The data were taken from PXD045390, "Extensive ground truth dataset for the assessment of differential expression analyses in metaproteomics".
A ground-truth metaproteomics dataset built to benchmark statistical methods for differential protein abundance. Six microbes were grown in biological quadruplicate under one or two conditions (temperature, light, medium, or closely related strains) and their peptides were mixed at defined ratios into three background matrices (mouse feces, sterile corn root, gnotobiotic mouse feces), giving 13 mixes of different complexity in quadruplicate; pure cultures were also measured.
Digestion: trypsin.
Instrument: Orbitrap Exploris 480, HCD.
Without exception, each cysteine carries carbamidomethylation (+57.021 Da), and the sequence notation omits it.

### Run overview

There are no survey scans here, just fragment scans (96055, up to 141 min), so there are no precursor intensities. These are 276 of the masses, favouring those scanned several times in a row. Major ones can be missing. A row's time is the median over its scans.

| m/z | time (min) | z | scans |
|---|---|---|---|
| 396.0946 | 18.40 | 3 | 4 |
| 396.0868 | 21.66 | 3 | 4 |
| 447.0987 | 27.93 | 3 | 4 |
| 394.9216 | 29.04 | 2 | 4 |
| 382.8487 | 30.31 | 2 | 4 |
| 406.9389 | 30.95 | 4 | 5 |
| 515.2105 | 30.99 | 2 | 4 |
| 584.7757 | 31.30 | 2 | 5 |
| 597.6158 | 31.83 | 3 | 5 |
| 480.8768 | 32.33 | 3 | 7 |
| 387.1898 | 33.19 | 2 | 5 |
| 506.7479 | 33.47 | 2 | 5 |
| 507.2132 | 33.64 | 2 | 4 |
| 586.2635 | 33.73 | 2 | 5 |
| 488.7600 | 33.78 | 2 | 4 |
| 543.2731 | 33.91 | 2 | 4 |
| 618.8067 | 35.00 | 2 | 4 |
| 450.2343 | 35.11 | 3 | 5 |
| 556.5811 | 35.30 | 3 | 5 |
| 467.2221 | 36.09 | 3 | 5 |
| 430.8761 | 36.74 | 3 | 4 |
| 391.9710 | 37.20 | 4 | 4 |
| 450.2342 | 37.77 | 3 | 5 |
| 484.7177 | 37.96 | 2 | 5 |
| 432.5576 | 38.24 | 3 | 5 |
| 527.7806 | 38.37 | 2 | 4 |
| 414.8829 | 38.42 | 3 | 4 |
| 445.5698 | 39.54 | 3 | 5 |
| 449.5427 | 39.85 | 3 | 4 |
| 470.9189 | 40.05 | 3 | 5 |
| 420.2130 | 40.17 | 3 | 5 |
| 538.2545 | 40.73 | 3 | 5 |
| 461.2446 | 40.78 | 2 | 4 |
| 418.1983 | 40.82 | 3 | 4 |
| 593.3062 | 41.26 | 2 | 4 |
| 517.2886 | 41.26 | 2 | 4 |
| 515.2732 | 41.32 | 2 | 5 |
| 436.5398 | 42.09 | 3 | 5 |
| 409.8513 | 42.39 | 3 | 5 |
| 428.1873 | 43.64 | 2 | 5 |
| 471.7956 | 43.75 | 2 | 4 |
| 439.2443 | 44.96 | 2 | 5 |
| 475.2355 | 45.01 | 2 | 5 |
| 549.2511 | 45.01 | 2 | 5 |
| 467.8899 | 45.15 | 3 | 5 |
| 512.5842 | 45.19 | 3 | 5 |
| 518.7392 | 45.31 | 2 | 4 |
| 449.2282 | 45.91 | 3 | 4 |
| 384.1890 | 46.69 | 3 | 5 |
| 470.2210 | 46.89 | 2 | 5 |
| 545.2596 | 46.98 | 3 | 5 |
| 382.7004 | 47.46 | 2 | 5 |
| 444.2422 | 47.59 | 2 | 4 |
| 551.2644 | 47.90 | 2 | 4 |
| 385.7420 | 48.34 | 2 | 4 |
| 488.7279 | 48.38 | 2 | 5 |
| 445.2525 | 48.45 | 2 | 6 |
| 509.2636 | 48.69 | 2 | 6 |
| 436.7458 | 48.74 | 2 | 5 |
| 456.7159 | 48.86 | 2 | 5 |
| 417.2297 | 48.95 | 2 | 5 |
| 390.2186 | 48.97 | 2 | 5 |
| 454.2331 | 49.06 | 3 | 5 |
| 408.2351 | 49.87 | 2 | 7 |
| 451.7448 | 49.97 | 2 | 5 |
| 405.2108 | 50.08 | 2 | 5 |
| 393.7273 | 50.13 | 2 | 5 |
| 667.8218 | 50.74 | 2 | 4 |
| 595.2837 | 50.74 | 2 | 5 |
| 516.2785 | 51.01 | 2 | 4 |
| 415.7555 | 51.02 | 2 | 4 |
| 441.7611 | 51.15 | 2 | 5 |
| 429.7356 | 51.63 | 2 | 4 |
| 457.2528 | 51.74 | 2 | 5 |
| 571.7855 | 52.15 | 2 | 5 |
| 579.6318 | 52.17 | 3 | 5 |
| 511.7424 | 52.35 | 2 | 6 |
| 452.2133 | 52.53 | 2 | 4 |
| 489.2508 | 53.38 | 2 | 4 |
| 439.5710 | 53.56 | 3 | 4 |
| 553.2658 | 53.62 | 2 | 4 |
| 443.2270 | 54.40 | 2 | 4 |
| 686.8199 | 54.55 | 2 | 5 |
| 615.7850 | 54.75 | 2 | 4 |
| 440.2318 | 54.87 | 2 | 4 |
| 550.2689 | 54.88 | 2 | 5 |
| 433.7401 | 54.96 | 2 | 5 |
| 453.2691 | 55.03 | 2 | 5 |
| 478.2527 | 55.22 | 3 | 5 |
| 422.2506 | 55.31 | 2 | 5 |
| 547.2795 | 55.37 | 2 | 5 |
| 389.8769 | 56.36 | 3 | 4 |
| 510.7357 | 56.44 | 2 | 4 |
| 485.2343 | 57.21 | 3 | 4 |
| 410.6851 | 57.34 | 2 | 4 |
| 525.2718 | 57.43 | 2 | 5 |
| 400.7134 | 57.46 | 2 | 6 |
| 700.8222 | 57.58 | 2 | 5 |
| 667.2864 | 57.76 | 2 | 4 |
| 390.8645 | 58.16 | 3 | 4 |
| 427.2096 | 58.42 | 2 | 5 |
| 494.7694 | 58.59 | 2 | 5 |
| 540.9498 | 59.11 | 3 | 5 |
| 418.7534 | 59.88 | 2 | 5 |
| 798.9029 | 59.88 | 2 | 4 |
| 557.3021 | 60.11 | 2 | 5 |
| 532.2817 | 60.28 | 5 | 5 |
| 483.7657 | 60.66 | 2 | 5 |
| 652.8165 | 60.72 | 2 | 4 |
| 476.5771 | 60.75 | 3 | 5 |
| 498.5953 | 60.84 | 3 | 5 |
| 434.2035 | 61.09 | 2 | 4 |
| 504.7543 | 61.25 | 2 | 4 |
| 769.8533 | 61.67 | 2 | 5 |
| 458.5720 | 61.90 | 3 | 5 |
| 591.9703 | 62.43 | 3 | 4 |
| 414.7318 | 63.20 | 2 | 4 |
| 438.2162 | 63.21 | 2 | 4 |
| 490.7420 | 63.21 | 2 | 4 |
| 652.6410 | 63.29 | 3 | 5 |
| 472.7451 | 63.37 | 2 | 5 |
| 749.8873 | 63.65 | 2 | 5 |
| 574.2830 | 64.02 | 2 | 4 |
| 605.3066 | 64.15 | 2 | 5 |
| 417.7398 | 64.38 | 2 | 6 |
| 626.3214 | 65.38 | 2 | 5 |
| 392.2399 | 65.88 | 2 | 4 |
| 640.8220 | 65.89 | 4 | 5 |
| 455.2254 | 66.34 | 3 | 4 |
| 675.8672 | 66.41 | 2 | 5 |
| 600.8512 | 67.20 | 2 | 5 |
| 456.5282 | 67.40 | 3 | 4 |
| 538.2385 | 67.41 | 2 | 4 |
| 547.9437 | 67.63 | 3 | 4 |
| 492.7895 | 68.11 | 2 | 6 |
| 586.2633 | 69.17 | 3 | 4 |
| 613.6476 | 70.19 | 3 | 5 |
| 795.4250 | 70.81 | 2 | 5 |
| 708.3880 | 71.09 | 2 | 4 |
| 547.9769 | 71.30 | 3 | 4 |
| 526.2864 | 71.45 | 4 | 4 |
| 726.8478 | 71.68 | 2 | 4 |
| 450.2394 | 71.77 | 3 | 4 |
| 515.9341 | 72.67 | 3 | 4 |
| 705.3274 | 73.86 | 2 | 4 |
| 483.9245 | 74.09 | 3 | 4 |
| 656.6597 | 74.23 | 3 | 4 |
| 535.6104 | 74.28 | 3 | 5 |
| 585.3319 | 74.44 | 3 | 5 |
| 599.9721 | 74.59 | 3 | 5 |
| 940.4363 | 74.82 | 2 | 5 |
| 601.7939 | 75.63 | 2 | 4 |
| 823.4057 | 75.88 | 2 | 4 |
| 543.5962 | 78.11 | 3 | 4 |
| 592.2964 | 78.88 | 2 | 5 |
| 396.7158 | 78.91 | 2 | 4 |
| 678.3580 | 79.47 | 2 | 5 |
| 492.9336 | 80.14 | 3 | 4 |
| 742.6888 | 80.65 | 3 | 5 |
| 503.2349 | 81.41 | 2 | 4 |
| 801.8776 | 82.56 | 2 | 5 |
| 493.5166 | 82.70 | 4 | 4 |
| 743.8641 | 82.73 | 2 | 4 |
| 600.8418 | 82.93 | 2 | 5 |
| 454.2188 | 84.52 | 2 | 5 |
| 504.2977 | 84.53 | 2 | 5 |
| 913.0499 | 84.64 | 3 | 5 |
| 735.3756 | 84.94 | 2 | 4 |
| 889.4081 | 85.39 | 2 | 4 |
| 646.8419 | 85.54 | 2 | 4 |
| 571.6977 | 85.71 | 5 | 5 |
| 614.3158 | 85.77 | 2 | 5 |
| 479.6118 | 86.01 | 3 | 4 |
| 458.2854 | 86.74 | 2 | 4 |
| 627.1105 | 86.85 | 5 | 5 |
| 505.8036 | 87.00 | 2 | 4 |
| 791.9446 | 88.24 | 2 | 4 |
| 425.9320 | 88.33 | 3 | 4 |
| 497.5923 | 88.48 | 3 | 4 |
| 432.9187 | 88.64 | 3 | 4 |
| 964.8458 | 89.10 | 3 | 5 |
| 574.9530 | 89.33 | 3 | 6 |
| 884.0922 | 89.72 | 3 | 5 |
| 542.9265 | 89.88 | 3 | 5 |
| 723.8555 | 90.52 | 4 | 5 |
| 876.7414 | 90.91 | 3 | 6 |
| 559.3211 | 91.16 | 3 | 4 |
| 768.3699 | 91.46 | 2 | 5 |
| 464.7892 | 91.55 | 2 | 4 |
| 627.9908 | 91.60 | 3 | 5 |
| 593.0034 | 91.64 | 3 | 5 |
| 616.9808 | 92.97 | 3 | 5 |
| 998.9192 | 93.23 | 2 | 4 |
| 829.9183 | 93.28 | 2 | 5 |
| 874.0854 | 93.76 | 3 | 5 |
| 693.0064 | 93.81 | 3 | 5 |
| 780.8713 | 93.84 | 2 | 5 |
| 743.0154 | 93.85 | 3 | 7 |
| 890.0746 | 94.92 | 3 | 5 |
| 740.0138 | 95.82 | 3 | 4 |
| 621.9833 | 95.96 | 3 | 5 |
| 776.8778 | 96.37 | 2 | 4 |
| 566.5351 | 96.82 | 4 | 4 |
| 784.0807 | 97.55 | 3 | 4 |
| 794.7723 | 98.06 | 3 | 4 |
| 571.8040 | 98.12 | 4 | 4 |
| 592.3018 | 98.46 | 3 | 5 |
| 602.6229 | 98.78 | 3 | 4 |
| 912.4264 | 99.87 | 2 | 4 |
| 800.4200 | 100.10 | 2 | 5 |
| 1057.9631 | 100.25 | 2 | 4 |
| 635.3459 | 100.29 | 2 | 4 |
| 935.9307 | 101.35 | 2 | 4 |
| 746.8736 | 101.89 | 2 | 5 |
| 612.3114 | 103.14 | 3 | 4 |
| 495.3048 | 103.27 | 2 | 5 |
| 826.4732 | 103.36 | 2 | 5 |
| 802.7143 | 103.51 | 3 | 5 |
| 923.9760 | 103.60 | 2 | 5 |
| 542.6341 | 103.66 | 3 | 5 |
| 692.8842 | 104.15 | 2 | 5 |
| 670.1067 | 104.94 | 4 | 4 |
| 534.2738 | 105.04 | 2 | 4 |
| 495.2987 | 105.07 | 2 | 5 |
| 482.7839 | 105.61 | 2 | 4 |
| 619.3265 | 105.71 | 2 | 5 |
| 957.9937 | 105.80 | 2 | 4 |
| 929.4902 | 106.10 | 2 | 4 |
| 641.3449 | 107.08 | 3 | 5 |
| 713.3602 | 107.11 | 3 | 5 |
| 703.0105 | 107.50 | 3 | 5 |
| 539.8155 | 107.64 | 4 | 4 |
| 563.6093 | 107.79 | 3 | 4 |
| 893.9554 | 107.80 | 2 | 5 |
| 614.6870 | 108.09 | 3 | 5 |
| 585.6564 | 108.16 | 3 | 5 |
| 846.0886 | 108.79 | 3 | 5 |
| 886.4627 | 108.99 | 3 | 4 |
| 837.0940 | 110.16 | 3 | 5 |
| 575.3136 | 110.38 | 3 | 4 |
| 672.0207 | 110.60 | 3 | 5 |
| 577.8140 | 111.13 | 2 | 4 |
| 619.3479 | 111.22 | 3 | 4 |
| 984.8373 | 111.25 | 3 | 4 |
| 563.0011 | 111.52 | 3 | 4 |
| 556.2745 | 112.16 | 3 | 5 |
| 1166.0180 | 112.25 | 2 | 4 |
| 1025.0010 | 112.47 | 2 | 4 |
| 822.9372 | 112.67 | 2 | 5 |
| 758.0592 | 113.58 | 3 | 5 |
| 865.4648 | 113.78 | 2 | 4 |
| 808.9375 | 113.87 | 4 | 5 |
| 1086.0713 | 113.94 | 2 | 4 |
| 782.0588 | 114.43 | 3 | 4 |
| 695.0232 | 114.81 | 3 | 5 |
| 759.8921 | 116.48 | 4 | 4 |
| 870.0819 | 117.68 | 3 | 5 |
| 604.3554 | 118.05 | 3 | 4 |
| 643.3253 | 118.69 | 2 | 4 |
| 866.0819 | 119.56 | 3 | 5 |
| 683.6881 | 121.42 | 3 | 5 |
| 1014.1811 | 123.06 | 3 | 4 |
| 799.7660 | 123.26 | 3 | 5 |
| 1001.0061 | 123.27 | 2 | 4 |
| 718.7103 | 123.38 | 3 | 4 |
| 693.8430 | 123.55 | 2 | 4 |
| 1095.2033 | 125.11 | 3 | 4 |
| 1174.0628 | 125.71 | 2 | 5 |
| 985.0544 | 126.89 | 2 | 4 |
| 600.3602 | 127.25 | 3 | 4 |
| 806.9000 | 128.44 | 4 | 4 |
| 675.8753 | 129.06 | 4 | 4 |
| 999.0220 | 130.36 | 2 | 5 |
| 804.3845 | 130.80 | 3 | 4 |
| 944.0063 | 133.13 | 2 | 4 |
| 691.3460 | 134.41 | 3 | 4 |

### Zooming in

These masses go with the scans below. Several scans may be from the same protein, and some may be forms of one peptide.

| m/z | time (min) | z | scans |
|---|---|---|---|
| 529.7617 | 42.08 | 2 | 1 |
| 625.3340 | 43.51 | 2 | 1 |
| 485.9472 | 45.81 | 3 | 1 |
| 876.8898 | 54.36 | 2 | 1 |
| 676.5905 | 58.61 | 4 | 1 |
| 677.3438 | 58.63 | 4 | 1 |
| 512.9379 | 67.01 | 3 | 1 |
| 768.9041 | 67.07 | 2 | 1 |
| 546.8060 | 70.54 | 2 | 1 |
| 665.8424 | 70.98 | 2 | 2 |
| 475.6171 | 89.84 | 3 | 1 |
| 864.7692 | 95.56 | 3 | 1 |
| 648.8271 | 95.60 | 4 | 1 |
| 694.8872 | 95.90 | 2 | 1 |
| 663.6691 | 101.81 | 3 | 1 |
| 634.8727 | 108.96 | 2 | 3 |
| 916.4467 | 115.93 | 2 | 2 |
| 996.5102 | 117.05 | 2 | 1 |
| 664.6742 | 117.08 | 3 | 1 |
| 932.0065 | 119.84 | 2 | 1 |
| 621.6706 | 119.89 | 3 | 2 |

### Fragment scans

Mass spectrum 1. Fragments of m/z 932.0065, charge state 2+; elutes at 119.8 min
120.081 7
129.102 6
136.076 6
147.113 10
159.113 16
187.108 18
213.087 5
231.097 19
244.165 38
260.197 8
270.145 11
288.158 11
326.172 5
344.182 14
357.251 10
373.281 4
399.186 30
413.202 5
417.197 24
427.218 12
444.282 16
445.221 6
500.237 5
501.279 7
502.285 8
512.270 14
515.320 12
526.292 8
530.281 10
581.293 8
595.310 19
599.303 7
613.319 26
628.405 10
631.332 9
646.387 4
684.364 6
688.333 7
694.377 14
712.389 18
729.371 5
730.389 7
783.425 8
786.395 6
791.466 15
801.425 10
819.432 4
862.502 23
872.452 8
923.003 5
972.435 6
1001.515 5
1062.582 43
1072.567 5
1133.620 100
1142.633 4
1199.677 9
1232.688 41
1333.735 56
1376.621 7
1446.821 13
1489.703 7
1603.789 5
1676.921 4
Annotated peaks:
147.113: y1
244.165: y2
357.251: y3
444.282: y4
515.320: y5
628.405: y6
791.466: y7
862.502: y8
1062.582: y10
1133.620: y11
1232.688: y12
1333.735: y13
1446.821: y14
1676.921: y16
187.108: b2
288.158: b3
417.197: b4
530.281: b5
631.332: b6
1001.515: b10
129.102: y1-H2O
270.145: b3-H2O
399.186: b4-H2O
512.270: b5-H2O
613.319: b6-H2O
712.389: b7-H2O
783.425: b8-H2O
159.113: a2
502.285: a5
923.003: precursor-H2O++
213.087: internal TE-H2O
231.097: internal TE
326.172: internal TEL-H2O
344.182: internal TEL
136.076: immonium Y
Putative peptide: SVTELTVAEAAYLASLPK
ID confidence: 99%
Other possibilities: nothing close

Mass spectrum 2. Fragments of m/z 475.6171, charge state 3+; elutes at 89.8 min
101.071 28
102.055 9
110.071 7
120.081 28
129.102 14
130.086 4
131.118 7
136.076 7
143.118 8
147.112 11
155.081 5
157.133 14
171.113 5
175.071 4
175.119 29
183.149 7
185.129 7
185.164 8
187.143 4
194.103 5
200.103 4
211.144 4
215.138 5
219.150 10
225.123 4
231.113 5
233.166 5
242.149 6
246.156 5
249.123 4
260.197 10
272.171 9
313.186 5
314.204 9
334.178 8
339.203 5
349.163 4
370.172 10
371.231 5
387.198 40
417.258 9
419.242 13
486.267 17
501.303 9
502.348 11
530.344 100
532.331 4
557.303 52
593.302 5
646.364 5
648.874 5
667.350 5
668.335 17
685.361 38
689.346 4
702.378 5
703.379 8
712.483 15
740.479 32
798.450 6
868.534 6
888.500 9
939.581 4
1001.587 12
Annotated peaks:
175.119: y1
387.198: y3
194.103: y3++
486.267: y4
557.303: y5
685.361: y6
798.450: y7
417.258: b3
530.344: b4
314.204: b5++
740.479: b6
868.534: b7
939.581: b8
370.172: y3-NH3
667.350: y6-H2O
668.335: y6-NH3
334.178: y6-H2O++
502.348: a4
712.483: a6
143.118: internal AV-CO
171.113: internal AV
183.149: internal LP-CO
200.103: internal QA
211.144: internal LP
242.149: internal IQ
313.186: internal IQA
339.203: internal PIQ
101.071: immonium Q
120.081: immonium F
Putative peptide: RLFLPIQAVPDR
ID confidence: 99%
Other possibilities: nothing close

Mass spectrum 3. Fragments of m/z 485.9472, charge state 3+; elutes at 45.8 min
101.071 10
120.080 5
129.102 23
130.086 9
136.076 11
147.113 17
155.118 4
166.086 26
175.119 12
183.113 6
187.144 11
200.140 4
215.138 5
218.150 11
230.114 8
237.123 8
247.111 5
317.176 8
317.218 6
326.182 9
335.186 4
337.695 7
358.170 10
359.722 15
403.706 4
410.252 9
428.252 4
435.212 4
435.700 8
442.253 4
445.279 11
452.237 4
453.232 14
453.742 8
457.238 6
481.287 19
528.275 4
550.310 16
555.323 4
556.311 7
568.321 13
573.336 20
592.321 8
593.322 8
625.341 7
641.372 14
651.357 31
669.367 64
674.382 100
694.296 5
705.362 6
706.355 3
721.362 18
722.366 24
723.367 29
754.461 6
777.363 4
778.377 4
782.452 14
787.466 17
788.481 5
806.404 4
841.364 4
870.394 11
Annotated peaks:
147.113: y1
218.150: y2
317.218: y3
445.279: y4
573.336: y5
674.382: y6
337.695: y6++
787.466: y7
410.252: b4
481.287: b5
568.321: b6
669.367: b7
335.186: b7++
782.452: b8
442.253: b9++
129.102: y1-H2O
130.086: y1-NH3
200.140: y2-H2O
428.252: y4-NH3
556.311: y5-NH3
593.322: y12-NH3++
550.310: b6-H2O
651.357: b7-H2O
326.182: b7-H2O++
641.372: a7
754.461: a8
187.144: internal TI-CO
215.138: internal TI
230.114: internal TQ
358.170: internal TQQ
457.238: internal TQQV
101.071: immonium Q
Putative peptide: RPVGASTITQQVAK
ID confidence: 99%
Other possibilities: nothing close

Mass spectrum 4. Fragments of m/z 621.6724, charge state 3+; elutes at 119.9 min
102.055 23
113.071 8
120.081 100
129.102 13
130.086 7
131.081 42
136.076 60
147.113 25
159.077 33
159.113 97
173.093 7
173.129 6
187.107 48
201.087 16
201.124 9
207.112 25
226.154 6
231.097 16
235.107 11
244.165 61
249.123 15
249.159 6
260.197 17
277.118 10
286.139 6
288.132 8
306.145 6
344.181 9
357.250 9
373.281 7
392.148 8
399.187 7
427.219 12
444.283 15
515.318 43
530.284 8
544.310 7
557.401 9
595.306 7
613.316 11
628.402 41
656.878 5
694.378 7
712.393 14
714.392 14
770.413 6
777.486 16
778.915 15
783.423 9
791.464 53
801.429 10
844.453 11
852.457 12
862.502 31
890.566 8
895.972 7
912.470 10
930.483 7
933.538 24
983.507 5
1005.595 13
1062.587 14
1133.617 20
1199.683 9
The same neutral mass as scan 1, in a different charge state and at about the same time. Shared peaks include scan 1's y3, y4, y5, y6, y7, y8, y10 and y11.
Annotated peaks:
147.113: y1
244.165: y2
357.250: y3
444.283: y4
515.318: y5
628.402: y6
791.464: y7
862.502: y8
933.538: y9
1062.587: y10
1133.617: y11
187.107: b2
530.284: b5
801.429: b8
930.483: b9
129.102: y1-H2O
130.086: y1-NH3
226.154: y2-H2O
249.159: y5-H2O++
399.187: b4-H2O
613.316: b6-H2O
712.393: b7-H2O
783.423: b8-H2O
912.470: b9-H2O
983.507: b10-H2O
159.113: a2
131.081: internal AS-CO
159.077: internal AS
173.093: internal AE-CO
173.129: internal VT-CO
201.087: internal AE
201.124: internal VT
207.112: internal AY-CO
231.097: internal TE
235.107: internal AY
306.145: internal AAY
344.181: internal TEL
102.055: immonium E
136.076: immonium Y
Putative peptide: SVTELTVAEAAYLASLPK
ID confidence: 99%
Other possibilities: nothing close

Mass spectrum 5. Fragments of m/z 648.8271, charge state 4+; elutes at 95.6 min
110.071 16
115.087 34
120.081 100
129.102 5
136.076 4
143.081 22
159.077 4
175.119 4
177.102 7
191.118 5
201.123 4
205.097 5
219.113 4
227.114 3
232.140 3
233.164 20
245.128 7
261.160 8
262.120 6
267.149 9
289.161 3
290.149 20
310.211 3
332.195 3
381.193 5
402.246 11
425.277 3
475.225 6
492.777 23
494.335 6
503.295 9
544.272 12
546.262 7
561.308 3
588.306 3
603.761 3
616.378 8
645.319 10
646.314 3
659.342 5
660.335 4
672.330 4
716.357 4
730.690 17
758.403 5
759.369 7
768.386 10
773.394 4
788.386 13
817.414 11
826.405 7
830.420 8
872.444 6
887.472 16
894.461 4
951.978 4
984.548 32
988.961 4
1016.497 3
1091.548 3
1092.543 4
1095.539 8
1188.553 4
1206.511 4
Annotated peaks:
175.119: y1
232.140: y2
402.246: y4
503.295: y5
616.378: y6
984.548: y10
492.777: y10++
773.394: y14++
830.420: y15++
894.461: y16++
951.978: y17++
1016.497: y18++
1095.539: y20++
730.690: y20+++
768.386: y21+++
817.414: y22+++
143.081: b2
290.149: b3
561.308: b6
988.961: b18++
672.330: b7-H2O
115.087: a2
159.077: internal SA
191.118: internal AF-CO
201.123: internal LS
219.113: internal AF
233.164: internal FL-CO
261.160: internal FL
332.195: internal AFL
110.071: immonium H
120.081: immonium F
136.076: immonium Y
Putative peptide: AAFLSAEDKNFYNHPGVDLTGLGR
ID confidence: 99%
Other possibilities: nothing close
Looks chimeric with: GFGFVELAGENR (2+, m/z 648.32): b2 205.097, b3 262.120, y2 289.161, y4 475.225, y5 546.262, y7 788.386, y10 1091.548

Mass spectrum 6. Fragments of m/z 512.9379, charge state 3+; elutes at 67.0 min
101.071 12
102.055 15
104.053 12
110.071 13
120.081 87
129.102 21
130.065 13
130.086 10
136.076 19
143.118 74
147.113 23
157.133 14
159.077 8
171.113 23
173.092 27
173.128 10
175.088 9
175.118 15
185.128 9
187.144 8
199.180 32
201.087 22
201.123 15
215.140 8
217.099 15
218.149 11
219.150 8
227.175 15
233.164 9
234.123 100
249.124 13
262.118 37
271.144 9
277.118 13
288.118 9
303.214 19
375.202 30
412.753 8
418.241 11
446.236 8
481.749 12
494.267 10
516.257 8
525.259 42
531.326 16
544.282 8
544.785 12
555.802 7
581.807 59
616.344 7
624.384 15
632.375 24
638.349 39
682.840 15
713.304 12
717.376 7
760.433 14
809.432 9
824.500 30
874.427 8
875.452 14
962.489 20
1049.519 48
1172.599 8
Annotated peaks:
147.113: y1
303.214: y2
418.241: y3
531.326: y4
632.375: y5
760.433: y6
875.452: y7
962.489: y8
481.749: y8++
1049.519: y9
525.259: y9++
581.807: y10++
638.349: y11++
262.118: b2
375.202: b3
129.102: y1-H2O
130.086: y1-NH3
516.257: y9-H2O++
234.123: a2
173.128: internal LS-CO
187.144: internal TI-CO
199.180: internal LL-CO
201.123: internal LS
215.140: internal TI
227.175: internal LL
101.071: immonium Q
120.081: immonium F
Putative peptide: NFLLSSDQTIDRK
ID confidence: 99%
Other possibilities: nothing close

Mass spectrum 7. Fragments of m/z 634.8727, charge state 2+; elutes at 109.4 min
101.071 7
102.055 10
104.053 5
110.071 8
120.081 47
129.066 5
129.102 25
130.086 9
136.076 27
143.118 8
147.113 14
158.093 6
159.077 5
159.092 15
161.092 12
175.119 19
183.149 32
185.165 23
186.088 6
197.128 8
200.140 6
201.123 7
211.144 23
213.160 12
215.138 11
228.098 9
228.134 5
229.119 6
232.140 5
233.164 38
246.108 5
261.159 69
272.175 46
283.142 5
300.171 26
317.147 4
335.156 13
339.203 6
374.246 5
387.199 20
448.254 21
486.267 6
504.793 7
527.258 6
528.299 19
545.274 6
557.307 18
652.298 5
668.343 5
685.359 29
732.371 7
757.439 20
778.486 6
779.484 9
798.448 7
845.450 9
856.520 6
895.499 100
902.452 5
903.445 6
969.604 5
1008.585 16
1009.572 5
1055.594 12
Relative to scan 2, the neutral mass is about 156.10 Da lighter. The peaks in common include that scan's y1, y3, y4, y5, y6 and y7. Shifted by that mass: that scan's b3 to 261.159 (b2 here), b4 to 374.246 (b3 here).
Annotated peaks:
175.119: y1
387.199: y3
486.267: y4
557.307: y5
685.359: y6
798.448: y7
895.499: y8
448.254: y8++
1008.585: y9
504.793: y9++
261.159: b2
374.246: b3
158.093: y1-NH3
668.343: y6-NH3
233.164: a2
183.149: internal LP-CO
197.128: internal VP
211.144: internal LP
339.203: internal PIQ
101.071: immonium Q
120.081: immonium F
Putative peptide: LFLPIQAVPDR
ID confidence: 99%
Other possibilities: nothing close

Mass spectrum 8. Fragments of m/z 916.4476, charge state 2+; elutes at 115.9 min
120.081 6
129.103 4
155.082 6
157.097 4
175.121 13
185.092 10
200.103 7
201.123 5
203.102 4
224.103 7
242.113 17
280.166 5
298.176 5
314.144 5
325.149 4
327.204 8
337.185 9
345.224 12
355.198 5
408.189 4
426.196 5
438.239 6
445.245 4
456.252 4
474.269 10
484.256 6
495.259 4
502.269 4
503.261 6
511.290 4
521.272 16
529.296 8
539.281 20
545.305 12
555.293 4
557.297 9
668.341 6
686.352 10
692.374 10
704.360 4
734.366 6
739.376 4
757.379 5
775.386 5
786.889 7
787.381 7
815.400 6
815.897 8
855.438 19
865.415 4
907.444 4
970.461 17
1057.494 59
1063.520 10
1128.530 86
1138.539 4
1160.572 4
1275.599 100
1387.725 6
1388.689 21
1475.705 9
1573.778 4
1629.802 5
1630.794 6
Annotated peaks:
175.121: y1
345.224: y3
474.269: y4
545.305: y5
692.374: y6
855.438: y7
970.461: y8
1057.494: y9
1128.530: y10
1275.599: y11
1388.689: y12
1475.705: y13
786.889: y14++
1629.802: y15
815.400: y15++
203.102: b2
557.297: b6
704.360: b7
456.252: y4-H2O
185.092: b2-H2O
242.113: b3-H2O
426.196: b5-H2O
539.281: b6-H2O
686.352: b7-H2O
757.379: b8-H2O
529.296: a6
907.444: precursor-H2O++
155.082: internal GP
201.123: internal SL
280.166: internal PSL-H2O
298.176: internal PSL
355.198: internal GPSL
445.245: internal PSLF
120.081: immonium F
815.897: y15++ isotope
1630.794: y15 isotope
Putative peptide: TTGPSLFASDYFAEAVR
ID confidence: 99%
Other possibilities: nothing close

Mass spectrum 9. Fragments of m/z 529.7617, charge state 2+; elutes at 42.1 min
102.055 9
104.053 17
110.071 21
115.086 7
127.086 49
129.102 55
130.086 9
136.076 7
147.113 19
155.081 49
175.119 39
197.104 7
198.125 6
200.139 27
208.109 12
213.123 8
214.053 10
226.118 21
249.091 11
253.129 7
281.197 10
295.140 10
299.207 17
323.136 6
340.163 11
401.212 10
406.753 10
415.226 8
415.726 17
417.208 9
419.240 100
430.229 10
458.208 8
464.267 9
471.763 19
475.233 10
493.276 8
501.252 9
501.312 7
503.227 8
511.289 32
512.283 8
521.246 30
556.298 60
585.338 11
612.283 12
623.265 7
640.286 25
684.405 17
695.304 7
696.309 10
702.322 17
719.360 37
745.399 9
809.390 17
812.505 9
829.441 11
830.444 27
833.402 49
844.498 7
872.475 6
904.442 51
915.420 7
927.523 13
Annotated peaks:
175.119: y1
419.240: y3
556.298: y4
719.360: y5
833.402: y6
417.208: y6++
904.442: y7
501.252: y8++
155.081: b2
226.118: b3
340.163: b4
503.227: b5
640.286: b6
208.109: b3-H2O
323.136: b4-NH3
623.265: b6-NH3
127.086: a2
198.125: a3
475.233: a5
521.246: precursor-NH3++
110.071: immonium H
136.076: immonium Y
Putative peptide: GPANYHPFR
ID confidence: 99%
Other possibilities: nothing close
Looks chimeric with: MDKVNNPLK (2+, m/z 529.79): y1 147.113, y5 585.338, y6 684.405, b6 702.322, y8 927.523

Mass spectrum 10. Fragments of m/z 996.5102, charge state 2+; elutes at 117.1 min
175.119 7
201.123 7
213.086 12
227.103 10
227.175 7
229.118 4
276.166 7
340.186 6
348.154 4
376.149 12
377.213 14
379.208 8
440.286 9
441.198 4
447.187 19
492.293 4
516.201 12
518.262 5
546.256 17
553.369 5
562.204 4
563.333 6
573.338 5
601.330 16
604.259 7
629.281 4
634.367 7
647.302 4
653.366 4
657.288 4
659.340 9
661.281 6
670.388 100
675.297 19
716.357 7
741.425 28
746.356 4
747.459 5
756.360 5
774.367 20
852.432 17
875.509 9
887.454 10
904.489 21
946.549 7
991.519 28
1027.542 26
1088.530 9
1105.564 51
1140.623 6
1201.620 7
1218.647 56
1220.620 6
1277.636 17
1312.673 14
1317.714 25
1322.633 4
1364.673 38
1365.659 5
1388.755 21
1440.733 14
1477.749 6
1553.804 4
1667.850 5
Annotated peaks:
175.119: y1
276.166: y2
377.213: y3
573.338: y5
670.388: y6
741.425: y7
904.489: y8
991.519: y9
1105.564: y10
1218.647: y11
1317.714: y12
1388.755: y13
229.118: b2
441.198: b4
604.259: b5
675.297: b6
774.367: b7
887.454: b8
1088.530: b10
1322.633: b12
653.366: y6-NH3
1201.620: y11-NH3
657.288: b6-H2O
756.360: b7-H2O
201.123: a2
647.302: a6
213.086: internal PD
376.149: internal PDY
447.187: internal PDYA
546.256: internal PDYAV
659.340: internal PDYAVL
Putative peptide: DLPDYAVLNSYAPPVTTR
ID confidence: 99%
Other possibilities: nothing close
Looks chimeric with: DSSPEISGNCAGALAALGFR (2+, m/z 996.98): y3 379.208, y4 492.293, y5 563.333, b6 629.281, y6 634.367, y9 875.509, y10 946.549, y12 1220.620, y13 1277.636, y14 1364.673, y15 1477.749

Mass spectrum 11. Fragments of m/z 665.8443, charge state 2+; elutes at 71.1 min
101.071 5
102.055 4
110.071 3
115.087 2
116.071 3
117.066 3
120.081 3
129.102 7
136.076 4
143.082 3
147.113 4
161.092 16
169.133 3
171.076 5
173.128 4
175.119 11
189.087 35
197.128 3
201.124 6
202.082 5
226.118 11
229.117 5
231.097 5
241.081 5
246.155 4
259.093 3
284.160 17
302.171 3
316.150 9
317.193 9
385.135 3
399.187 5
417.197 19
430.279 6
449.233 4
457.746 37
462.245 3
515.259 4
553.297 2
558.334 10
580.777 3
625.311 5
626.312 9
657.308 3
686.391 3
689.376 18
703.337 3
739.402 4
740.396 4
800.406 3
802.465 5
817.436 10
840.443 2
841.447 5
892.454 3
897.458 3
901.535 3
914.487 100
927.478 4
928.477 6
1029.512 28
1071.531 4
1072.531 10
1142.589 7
Annotated peaks:
175.119: y1
246.155: y2
317.193: y3
430.279: y4
558.334: y5
689.376: y6
817.436: y7
914.487: y8
457.746: y8++
1029.512: y9
515.259: y9++
1142.589: y10
189.087: b2
302.171: b3
417.197: b4
800.406: y7-NH3
897.458: y8-NH3
449.233: y8-NH3++
171.076: b2-H2O
284.160: b3-H2O
399.187: b4-H2O
161.092: a2
115.087: internal AA-CO
143.082: internal AA
173.128: internal SL-CO
201.124: internal SL
226.118: internal PQ
229.117: internal LD
316.150: internal SLD
101.071: immonium Q
Putative peptide: TSLDPQMQIAAR
ID confidence: 50%
Other possibilities: TSLDPQMQLAAR, 50%

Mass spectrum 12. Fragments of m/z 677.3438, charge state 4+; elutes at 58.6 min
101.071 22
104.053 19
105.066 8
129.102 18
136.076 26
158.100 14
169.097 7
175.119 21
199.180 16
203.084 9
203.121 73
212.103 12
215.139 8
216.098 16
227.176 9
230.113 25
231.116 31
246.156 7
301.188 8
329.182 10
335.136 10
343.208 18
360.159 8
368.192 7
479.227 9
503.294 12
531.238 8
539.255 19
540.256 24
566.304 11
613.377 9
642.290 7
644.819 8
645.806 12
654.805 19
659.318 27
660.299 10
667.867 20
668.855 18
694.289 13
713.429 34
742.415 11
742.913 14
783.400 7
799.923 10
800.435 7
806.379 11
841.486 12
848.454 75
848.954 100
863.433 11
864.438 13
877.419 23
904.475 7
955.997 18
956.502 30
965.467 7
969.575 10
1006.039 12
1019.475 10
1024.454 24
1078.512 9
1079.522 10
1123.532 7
Annotated peaks:
175.119: y1
246.156: y2
503.294: y5
713.429: y7
841.486: y8
969.575: y9
742.415: y14++
799.923: y15++
848.454: y16++
955.997: y18++
231.116: b2
360.159: b3
694.289: b6
203.121: a2
329.182: internal EAK
335.136: internal NGY
101.071: immonium Q
104.053: immonium M
136.076: immonium Y
742.913: y14++ isotope
848.954: y16++ isotope
956.502: y18++ isotope
Putative peptide: MVENGYVSQPDGEEAKKQPLGVTAR via the M+3 peak
ID confidence: 95%
Other possibilities: nothing close

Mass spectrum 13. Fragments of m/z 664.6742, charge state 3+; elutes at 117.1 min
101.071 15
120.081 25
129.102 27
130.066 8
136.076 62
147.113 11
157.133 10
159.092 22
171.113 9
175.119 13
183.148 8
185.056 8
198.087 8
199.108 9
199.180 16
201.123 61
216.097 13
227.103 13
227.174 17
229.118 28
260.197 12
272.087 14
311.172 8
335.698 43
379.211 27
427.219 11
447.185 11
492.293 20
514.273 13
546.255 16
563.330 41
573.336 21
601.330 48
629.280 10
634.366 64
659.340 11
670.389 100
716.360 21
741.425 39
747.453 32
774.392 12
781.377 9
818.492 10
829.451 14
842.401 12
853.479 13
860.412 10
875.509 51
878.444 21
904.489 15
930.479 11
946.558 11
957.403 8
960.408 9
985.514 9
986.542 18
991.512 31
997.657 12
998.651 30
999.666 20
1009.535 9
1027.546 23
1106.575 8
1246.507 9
Same neutral mass as scan 10, at another charge and at about the same time. The peaks in common include scan 10's b2, y1, y5, y6, y7, y8 and y9.
Annotated peaks:
175.119: y1
573.336: y5
670.389: y6
335.698: y6++
741.425: y7
904.489: y8
991.512: y9
229.118: b2
930.479: y17-NH3++
201.123: a2
447.185: internal PDYA
546.255: internal PDYAV
659.340: internal PDYAVL
136.076: immonium Y
Putative peptide: DLPDYAVLNSYAPPVTTR
ID confidence: 90%
Other possibilities: nothing close
Looks chimeric with: DSSPEISGNCAGALAALGFR (3+, m/z 664.98): y3 379.211, y4 492.293, y5 563.330, b6 629.280, y6 634.366, y7 747.453, y8 818.492, y9 875.509, y11 1106.575, b13 1246.507

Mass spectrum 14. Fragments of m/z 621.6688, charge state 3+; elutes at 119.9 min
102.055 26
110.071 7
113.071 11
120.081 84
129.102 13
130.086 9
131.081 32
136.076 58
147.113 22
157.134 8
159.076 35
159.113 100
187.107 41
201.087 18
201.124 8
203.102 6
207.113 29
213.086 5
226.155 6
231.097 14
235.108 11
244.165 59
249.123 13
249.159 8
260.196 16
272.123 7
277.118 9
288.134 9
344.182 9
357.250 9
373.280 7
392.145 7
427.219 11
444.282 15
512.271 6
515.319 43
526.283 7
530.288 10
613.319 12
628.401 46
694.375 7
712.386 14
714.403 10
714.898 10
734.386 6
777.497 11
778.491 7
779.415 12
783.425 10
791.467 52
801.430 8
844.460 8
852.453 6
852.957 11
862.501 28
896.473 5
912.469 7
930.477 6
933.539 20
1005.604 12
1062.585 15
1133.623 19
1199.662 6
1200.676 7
Same precursor as scan 4 and at about the same time. The peaks in common include that scan's y4, y5, y6, y7, y8, y9, y10 and y11.
Annotated peaks:
147.113: y1
244.165: y2
357.250: y3
444.282: y4
515.319: y5
628.401: y6
791.467: y7
862.501: y8
933.539: y9
1062.585: y10
1133.623: y11
187.107: b2
801.430: b8
930.477: b9
129.102: y1-H2O
130.086: y1-NH3
226.155: y2-H2O
249.159: y5-H2O++
512.271: b5-H2O
613.319: b6-H2O
712.386: b7-H2O
783.425: b8-H2O
912.469: b9-H2O
159.113: a2
131.081: internal AS-CO
159.076: internal AS
201.087: internal AE
201.124: internal VT
203.102: internal TE-CO
207.113: internal AY-CO
213.086: internal TE-H2O
231.097: internal TE
235.108: internal AY
272.123: internal AEA
344.182: internal TEL
102.055: immonium E
136.076: immonium Y
Putative peptide: SVTELTVAEAAYLASLPK
ID confidence: 90%
Other possibilities: nothing close

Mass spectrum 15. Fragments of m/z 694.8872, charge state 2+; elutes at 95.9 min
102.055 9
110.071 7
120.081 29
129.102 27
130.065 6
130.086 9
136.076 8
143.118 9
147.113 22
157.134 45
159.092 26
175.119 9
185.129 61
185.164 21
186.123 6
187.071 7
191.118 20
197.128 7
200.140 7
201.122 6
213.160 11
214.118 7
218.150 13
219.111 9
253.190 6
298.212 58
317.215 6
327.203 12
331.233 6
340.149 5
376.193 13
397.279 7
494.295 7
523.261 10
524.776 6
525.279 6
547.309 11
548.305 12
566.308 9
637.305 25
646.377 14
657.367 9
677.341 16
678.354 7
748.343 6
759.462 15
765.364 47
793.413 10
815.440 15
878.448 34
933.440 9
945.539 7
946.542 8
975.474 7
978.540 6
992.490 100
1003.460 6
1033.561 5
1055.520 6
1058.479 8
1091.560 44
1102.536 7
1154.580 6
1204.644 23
Annotated peaks:
175.119: y1
376.193: y4
523.261: y5
637.305: y6
765.364: y7
878.448: y8
992.490: y9
1091.560: y10
1204.644: y11
185.129: b2
298.212: b3
397.279: b4
748.343: y7-NH3
494.295: b5-NH3
157.134: a2
185.164: internal LV-CO
186.123: internal VN-CO
213.160: internal LV
214.118: internal VN
327.203: internal LVN
120.081: immonium F
Putative peptide: AILVNLQNFGSGR
ID confidence: 99%
Other possibilities: nothing close
Looks chimeric with: AFENSSPSNNSWLVTEGIK (3+, m/z 694.00): y1 147.113, b2 219.111, y3 317.215, y5 547.309, y6 646.377, y7 759.462, y8 945.539

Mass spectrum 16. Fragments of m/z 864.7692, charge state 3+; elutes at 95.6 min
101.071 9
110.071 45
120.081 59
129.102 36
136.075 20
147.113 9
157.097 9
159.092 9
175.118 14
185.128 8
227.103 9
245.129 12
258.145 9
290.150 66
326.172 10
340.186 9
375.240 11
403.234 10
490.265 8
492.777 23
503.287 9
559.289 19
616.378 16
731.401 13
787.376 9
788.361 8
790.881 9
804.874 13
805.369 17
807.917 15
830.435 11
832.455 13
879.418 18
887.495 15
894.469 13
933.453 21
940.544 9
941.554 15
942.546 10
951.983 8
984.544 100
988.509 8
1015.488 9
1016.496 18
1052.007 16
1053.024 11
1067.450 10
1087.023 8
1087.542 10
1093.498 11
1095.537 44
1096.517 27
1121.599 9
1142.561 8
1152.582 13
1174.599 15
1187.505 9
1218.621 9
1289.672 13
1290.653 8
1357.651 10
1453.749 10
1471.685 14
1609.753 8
The same neutral mass as scan 5, at another charge and at about the same time. Shared peaks include scan 5's y5, y6, y10, y10++, y16++, y17++, y18++ and y20++.
Annotated peaks:
175.118: y1
503.287: y5
616.378: y6
731.401: y7
887.495: y9
984.544: y10
492.777: y10++
1121.599: y11
894.469: y16++
951.983: y17++
1016.496: y18++
1052.007: y19++
1095.537: y20++
290.150: b3
403.234: b4
490.265: b5
805.369: b8
933.453: b9
1357.651: b12
1471.685: b13
804.874: b14++
1218.621: y12-NH3
787.376: b8-H2O
1087.023: b20-H2O++
375.240: a4
129.102: internal GV-CO
157.097: internal GV
110.071: immonium H
120.081: immonium F
136.075: immonium Y
Putative peptide: AAFLSAEDKNFYNHPGVDLTGLGR
ID confidence: 99%
Other possibilities: nothing close

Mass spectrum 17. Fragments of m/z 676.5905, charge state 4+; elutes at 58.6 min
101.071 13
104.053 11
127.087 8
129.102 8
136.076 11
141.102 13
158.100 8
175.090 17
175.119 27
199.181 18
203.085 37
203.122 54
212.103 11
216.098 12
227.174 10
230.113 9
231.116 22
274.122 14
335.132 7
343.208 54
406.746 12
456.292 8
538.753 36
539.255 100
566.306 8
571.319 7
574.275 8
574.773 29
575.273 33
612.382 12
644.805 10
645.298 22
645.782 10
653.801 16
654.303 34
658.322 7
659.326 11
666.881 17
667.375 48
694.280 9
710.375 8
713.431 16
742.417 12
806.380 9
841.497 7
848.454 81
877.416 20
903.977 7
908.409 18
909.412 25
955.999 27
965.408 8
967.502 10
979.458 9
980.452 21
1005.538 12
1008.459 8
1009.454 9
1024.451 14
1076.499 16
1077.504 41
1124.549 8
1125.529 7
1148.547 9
Annotated peaks:
175.119: y1
713.431: y7
841.497: y8
742.417: y14++
848.454: y16++
955.999: y18++
1005.538: y19++
231.116: b2
694.280: b6
1008.459: b9
903.977: y17-NH3++
203.122: a2
980.452: a9
335.132: internal NGY
456.292: internal AKKQ
101.071: immonium Q
104.053: immonium M
136.076: immonium Y
1009.454: b9 isotope
Putative peptide: MVENGYVSQPDGEEAKKQPLGVTAR
ID confidence: 90%
Other possibilities: nothing close

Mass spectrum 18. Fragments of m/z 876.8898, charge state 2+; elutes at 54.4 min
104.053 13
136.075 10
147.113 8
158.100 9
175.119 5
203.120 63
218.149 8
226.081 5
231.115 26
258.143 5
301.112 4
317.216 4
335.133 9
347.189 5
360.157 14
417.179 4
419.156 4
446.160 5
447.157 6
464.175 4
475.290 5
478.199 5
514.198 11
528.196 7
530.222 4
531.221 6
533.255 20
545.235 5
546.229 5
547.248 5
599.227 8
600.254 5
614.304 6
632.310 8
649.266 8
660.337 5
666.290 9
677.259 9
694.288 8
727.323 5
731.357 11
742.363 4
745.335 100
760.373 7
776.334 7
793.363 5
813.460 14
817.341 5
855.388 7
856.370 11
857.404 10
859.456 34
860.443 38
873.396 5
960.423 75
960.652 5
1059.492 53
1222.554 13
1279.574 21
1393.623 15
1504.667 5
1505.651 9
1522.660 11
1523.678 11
Annotated peaks:
147.113: y1
218.149: y2
347.189: y3
533.255: y5
745.335: y7
873.396: y8
960.423: y9
1059.492: y10
1222.554: y11
1279.574: y12
1393.623: y13
1522.660: y14
231.115: b2
360.157: b3
531.221: b5
694.288: b6
727.323: y7-H2O
855.388: y8-H2O
856.370: y8-NH3
514.198: b5-NH3
677.259: b6-NH3
776.334: b7-NH3
203.120: a2
666.290: a6
301.112: internal ENG
335.133: internal NGY
464.175: internal ENGY
528.196: internal PDGEE
599.227: internal PDGEEA
104.053: immonium M
136.075: immonium Y
Putative peptide: MVENGYVSQPDGEEAK
ID confidence: 99%
Other possibilities: nothing close

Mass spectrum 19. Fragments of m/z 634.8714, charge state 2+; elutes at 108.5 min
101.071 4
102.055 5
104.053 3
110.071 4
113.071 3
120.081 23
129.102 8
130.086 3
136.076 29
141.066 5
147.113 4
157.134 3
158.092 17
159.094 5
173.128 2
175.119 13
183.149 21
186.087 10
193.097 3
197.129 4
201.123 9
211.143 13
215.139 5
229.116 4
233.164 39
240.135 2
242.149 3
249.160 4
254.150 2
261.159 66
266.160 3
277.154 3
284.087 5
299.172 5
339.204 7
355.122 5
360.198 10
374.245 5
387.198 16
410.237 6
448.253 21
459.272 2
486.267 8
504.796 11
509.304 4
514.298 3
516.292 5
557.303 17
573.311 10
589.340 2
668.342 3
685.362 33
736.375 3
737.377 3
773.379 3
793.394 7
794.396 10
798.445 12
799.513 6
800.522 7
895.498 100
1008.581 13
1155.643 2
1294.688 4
The same precursor as scan 7. Shared peaks include scan 7's y4, y5, y6, y7, y8, y8++, y9 and y9++.
Annotated peaks:
175.119: y1
387.198: y3
486.267: y4
557.303: y5
685.362: y6
798.445: y7
895.498: y8
448.253: y8++
1008.581: y9
504.796: y9++
1155.643: y10
261.159: b2
374.245: b3
158.092: y1-NH3
233.164: a2
183.149: internal LP-CO
197.129: internal VP
211.143: internal LP
242.149: internal IQ
339.204: internal PIQ
410.237: internal PIQA
509.304: internal PIQAV
101.071: immonium Q
120.081: immonium F
159.094: y1-NH3 isotope
Putative peptide: LFLPIQAVPDR
ID confidence: 99%
Other possibilities: nothing close
Looks chimeric with: NAIDLGEFIHKPVGFVGYGGVGGAR (4+, m/z 633.33): b2 186.087, b3 299.172, y4 360.198, y6 516.292, y7 573.311, y8 736.375, y9 793.394

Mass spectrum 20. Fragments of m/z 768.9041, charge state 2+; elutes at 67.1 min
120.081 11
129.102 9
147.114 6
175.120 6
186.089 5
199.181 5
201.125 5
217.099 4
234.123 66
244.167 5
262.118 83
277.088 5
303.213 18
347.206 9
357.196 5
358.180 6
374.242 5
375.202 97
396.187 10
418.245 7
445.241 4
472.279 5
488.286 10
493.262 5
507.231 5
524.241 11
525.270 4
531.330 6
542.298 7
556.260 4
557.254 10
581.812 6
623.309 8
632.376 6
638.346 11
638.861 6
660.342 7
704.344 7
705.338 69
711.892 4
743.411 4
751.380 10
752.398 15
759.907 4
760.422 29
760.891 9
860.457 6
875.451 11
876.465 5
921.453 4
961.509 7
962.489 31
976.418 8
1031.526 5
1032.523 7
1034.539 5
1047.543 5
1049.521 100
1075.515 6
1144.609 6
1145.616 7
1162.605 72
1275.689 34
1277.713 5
Same neutral mass as scan 6, at another charge and at about the same time. Shared peaks include scan 6's y5, y6, y7, y8, y9, y9++, y10++ and y11++.
Annotated peaks:
147.114: y1
303.213: y2
418.245: y3
531.330: y4
632.376: y5
760.422: y6
875.451: y7
962.489: y8
1049.521: y9
525.270: y9++
1162.605: y10
581.812: y10++
1275.689: y11
638.346: y11++
711.892: y12++
262.118: b2
375.202: b3
488.286: b4
129.102: y1-H2O
743.411: y6-NH3
1031.526: y9-H2O
1144.609: y10-H2O
357.196: b3-H2O
358.180: b3-NH3
234.123: a2
347.206: a3
759.907: precursor-H2O++
201.125: internal LS
374.242: internal FLL
120.081: immonium F
1145.616: y10-H2O isotope
Putative peptide: NFLLSSDQTIDRK
ID confidence: 99%
Other possibilities: nothing close

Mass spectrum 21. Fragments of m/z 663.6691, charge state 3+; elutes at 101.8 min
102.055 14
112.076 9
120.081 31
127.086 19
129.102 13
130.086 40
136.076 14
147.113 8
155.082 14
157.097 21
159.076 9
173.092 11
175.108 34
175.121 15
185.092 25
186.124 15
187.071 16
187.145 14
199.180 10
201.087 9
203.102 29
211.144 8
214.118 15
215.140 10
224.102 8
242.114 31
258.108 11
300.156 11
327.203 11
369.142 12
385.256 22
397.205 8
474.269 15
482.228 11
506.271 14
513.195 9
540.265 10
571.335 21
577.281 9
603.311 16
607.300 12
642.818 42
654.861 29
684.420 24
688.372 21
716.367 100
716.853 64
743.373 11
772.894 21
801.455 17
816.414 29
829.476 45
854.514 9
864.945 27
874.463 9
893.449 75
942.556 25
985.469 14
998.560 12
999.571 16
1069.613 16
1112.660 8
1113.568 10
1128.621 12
Annotated peaks:
175.121: y1
506.271: y8++
607.300: y10++
642.818: y11++
772.894: y13++
816.414: y14++
864.945: y15++
893.449: y16++
203.102: b2
185.092: b2-H2O
242.114: b3-H2O
175.108: a2
300.156: internal EAV
513.195: internal SDYF
603.311: internal PSLFAS
102.055: immonium E
120.081: immonium F
136.076: immonium Y
Putative peptide: TTGPSLFASDYFAEAVRR via the M+1 peak
ID confidence: 99%
Other possibilities: nothing close

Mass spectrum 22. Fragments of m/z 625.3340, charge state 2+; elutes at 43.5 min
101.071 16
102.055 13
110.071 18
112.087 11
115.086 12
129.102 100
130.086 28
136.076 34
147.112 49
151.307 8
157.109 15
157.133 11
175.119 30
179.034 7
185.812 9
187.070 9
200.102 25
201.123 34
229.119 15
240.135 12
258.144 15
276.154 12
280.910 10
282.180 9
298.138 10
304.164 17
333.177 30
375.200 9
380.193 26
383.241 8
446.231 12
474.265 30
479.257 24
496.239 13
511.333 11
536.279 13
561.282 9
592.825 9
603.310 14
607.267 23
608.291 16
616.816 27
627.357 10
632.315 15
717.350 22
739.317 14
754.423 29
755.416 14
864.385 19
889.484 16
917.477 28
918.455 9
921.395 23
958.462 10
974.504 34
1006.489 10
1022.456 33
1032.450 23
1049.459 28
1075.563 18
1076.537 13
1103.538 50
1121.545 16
Annotated peaks:
147.112: y1
276.154: y2
333.177: y3
496.239: y4
739.317: y6
511.333: b4
754.423: b6
917.477: b7
974.504: b8
1103.538: b9
129.102: y1-H2O
130.086: y1-NH3
258.144: y2-H2O
607.267: y5-NH3
1076.537: y9-NH3
889.484: a7
616.816: precursor-NH3++
101.071: immonium Q
102.055: immonium E
112.087: immonium R-NH3
136.076: immonium Y
Putative peptide: RQLIDQYGEK
ID confidence: 99%
Other possibilities: nothing close

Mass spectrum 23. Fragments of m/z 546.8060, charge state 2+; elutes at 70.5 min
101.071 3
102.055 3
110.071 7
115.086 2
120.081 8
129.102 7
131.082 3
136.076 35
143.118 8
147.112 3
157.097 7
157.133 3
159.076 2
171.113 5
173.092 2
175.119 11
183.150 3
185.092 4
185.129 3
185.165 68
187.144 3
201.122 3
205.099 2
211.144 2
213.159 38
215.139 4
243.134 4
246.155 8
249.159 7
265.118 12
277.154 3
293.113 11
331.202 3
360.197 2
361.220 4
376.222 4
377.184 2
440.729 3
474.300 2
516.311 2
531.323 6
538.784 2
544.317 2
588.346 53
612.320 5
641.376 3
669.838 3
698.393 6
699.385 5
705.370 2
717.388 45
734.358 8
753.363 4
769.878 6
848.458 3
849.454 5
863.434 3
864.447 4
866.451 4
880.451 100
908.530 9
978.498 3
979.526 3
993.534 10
Annotated peaks:
175.119: y1
361.220: y3
474.300: y4
531.323: y5
588.346: y6
717.388: y7
880.451: y8
440.729: y8++
993.534: y9
213.159: b2
376.222: b3
185.165: a2
143.118: internal GL-CO
171.113: internal GL
201.122: internal LS
249.159: internal LY-CO
265.118: internal YE-CO
277.154: internal LY
293.113: internal YE
102.055: immonium E
136.076: immonium Y
Putative peptide: VLYEGGLSVR
ID confidence: 99%
Other possibilities: nothing close

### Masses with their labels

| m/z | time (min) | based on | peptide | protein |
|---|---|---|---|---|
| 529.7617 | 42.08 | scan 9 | GPANYHPFR | Penicillin-binding protein 1A (Q1MIH2) |
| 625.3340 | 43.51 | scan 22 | RQLIDQYGEK | Penicillin-binding protein 1A (Q1MIH2) |
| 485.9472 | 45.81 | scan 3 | RPVGASTITQQVAK | Penicillin-binding protein 1A (Q1MIH2) |
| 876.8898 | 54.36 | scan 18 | MVENGYVSQPDGEEAK | Penicillin-binding protein 1A (Q1MIH2) |
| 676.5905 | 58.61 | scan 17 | MVENGYVSQPDGEEAKKQPLGVTAR | Penicillin-binding protein 1A (Q1MIH2) |
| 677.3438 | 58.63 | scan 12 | MVENGYVSQPDGEEAKKQPLGVTAR via the M+3 peak | Penicillin-binding protein 1A (Q1MIH2) |
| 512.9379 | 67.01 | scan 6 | NFLLSSDQTIDRK | Penicillin-binding protein 1A (Q1MIH2) |
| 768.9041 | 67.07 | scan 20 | NFLLSSDQTIDRK | Penicillin-binding protein 1A (Q1MIH2) |
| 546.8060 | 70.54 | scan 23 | VLYEGGLSVR | Penicillin-binding protein 1A (Q1MIH2) |
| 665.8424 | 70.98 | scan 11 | TSLDPQMQIAAR (I or L uncertain) | Penicillin-binding protein 1A (Q1MIH2) |
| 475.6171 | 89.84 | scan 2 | RLFLPIQAVPDR | Penicillin-binding protein 1A (Q1MIH2) |
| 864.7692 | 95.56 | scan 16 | AAFLSAEDKNFYNHPGVDLTGLGR | Penicillin-binding protein 1A (Q1MIH2) |
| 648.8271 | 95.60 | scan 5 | AAFLSAEDKNFYNHPGVDLTGLGR | Penicillin-binding protein 1A (Q1MIH2) |
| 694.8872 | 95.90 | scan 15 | AILVNLQNFGSGR | Penicillin-binding protein 1A (Q1MIH2) |
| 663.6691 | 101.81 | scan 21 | TTGPSLFASDYFAEAVRR via the M+1 peak | Penicillin-binding protein 1A (Q1MIH2) |
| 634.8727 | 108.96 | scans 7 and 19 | LFLPIQAVPDR | Penicillin-binding protein 1A (Q1MIH2) |
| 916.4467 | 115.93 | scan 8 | TTGPSLFASDYFAEAVR | Penicillin-binding protein 1A (Q1MIH2) |
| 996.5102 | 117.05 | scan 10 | DLPDYAVLNSYAPPVTTR | Penicillin-binding protein 1A (Q1MIH2) |
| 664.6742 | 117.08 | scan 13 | DLPDYAVLNSYAPPVTTR | Penicillin-binding protein 1A (Q1MIH2) |
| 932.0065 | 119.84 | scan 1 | SVTELTVAEAAYLASLPK | Penicillin-binding protein 1A (Q1MIH2) |
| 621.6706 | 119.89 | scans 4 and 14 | SVTELTVAEAAYLASLPK | Penicillin-binding protein 1A (Q1MIH2) |

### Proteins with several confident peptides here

- Scans 1, 2, 3, 4, 5, 6, 7, 8, 9, 10, 11, 12, 13, 14, 15, 16, 17, 18, 19, 20, 21, 22 and 23: 16 peptides of Penicillin-binding protein 1A (RL1743, Q1MIH2, Rhizobium johnstonii). These scans cover residues 33-50, 67-78, 81-144, 191-217 and 233-306 of its 819 residues.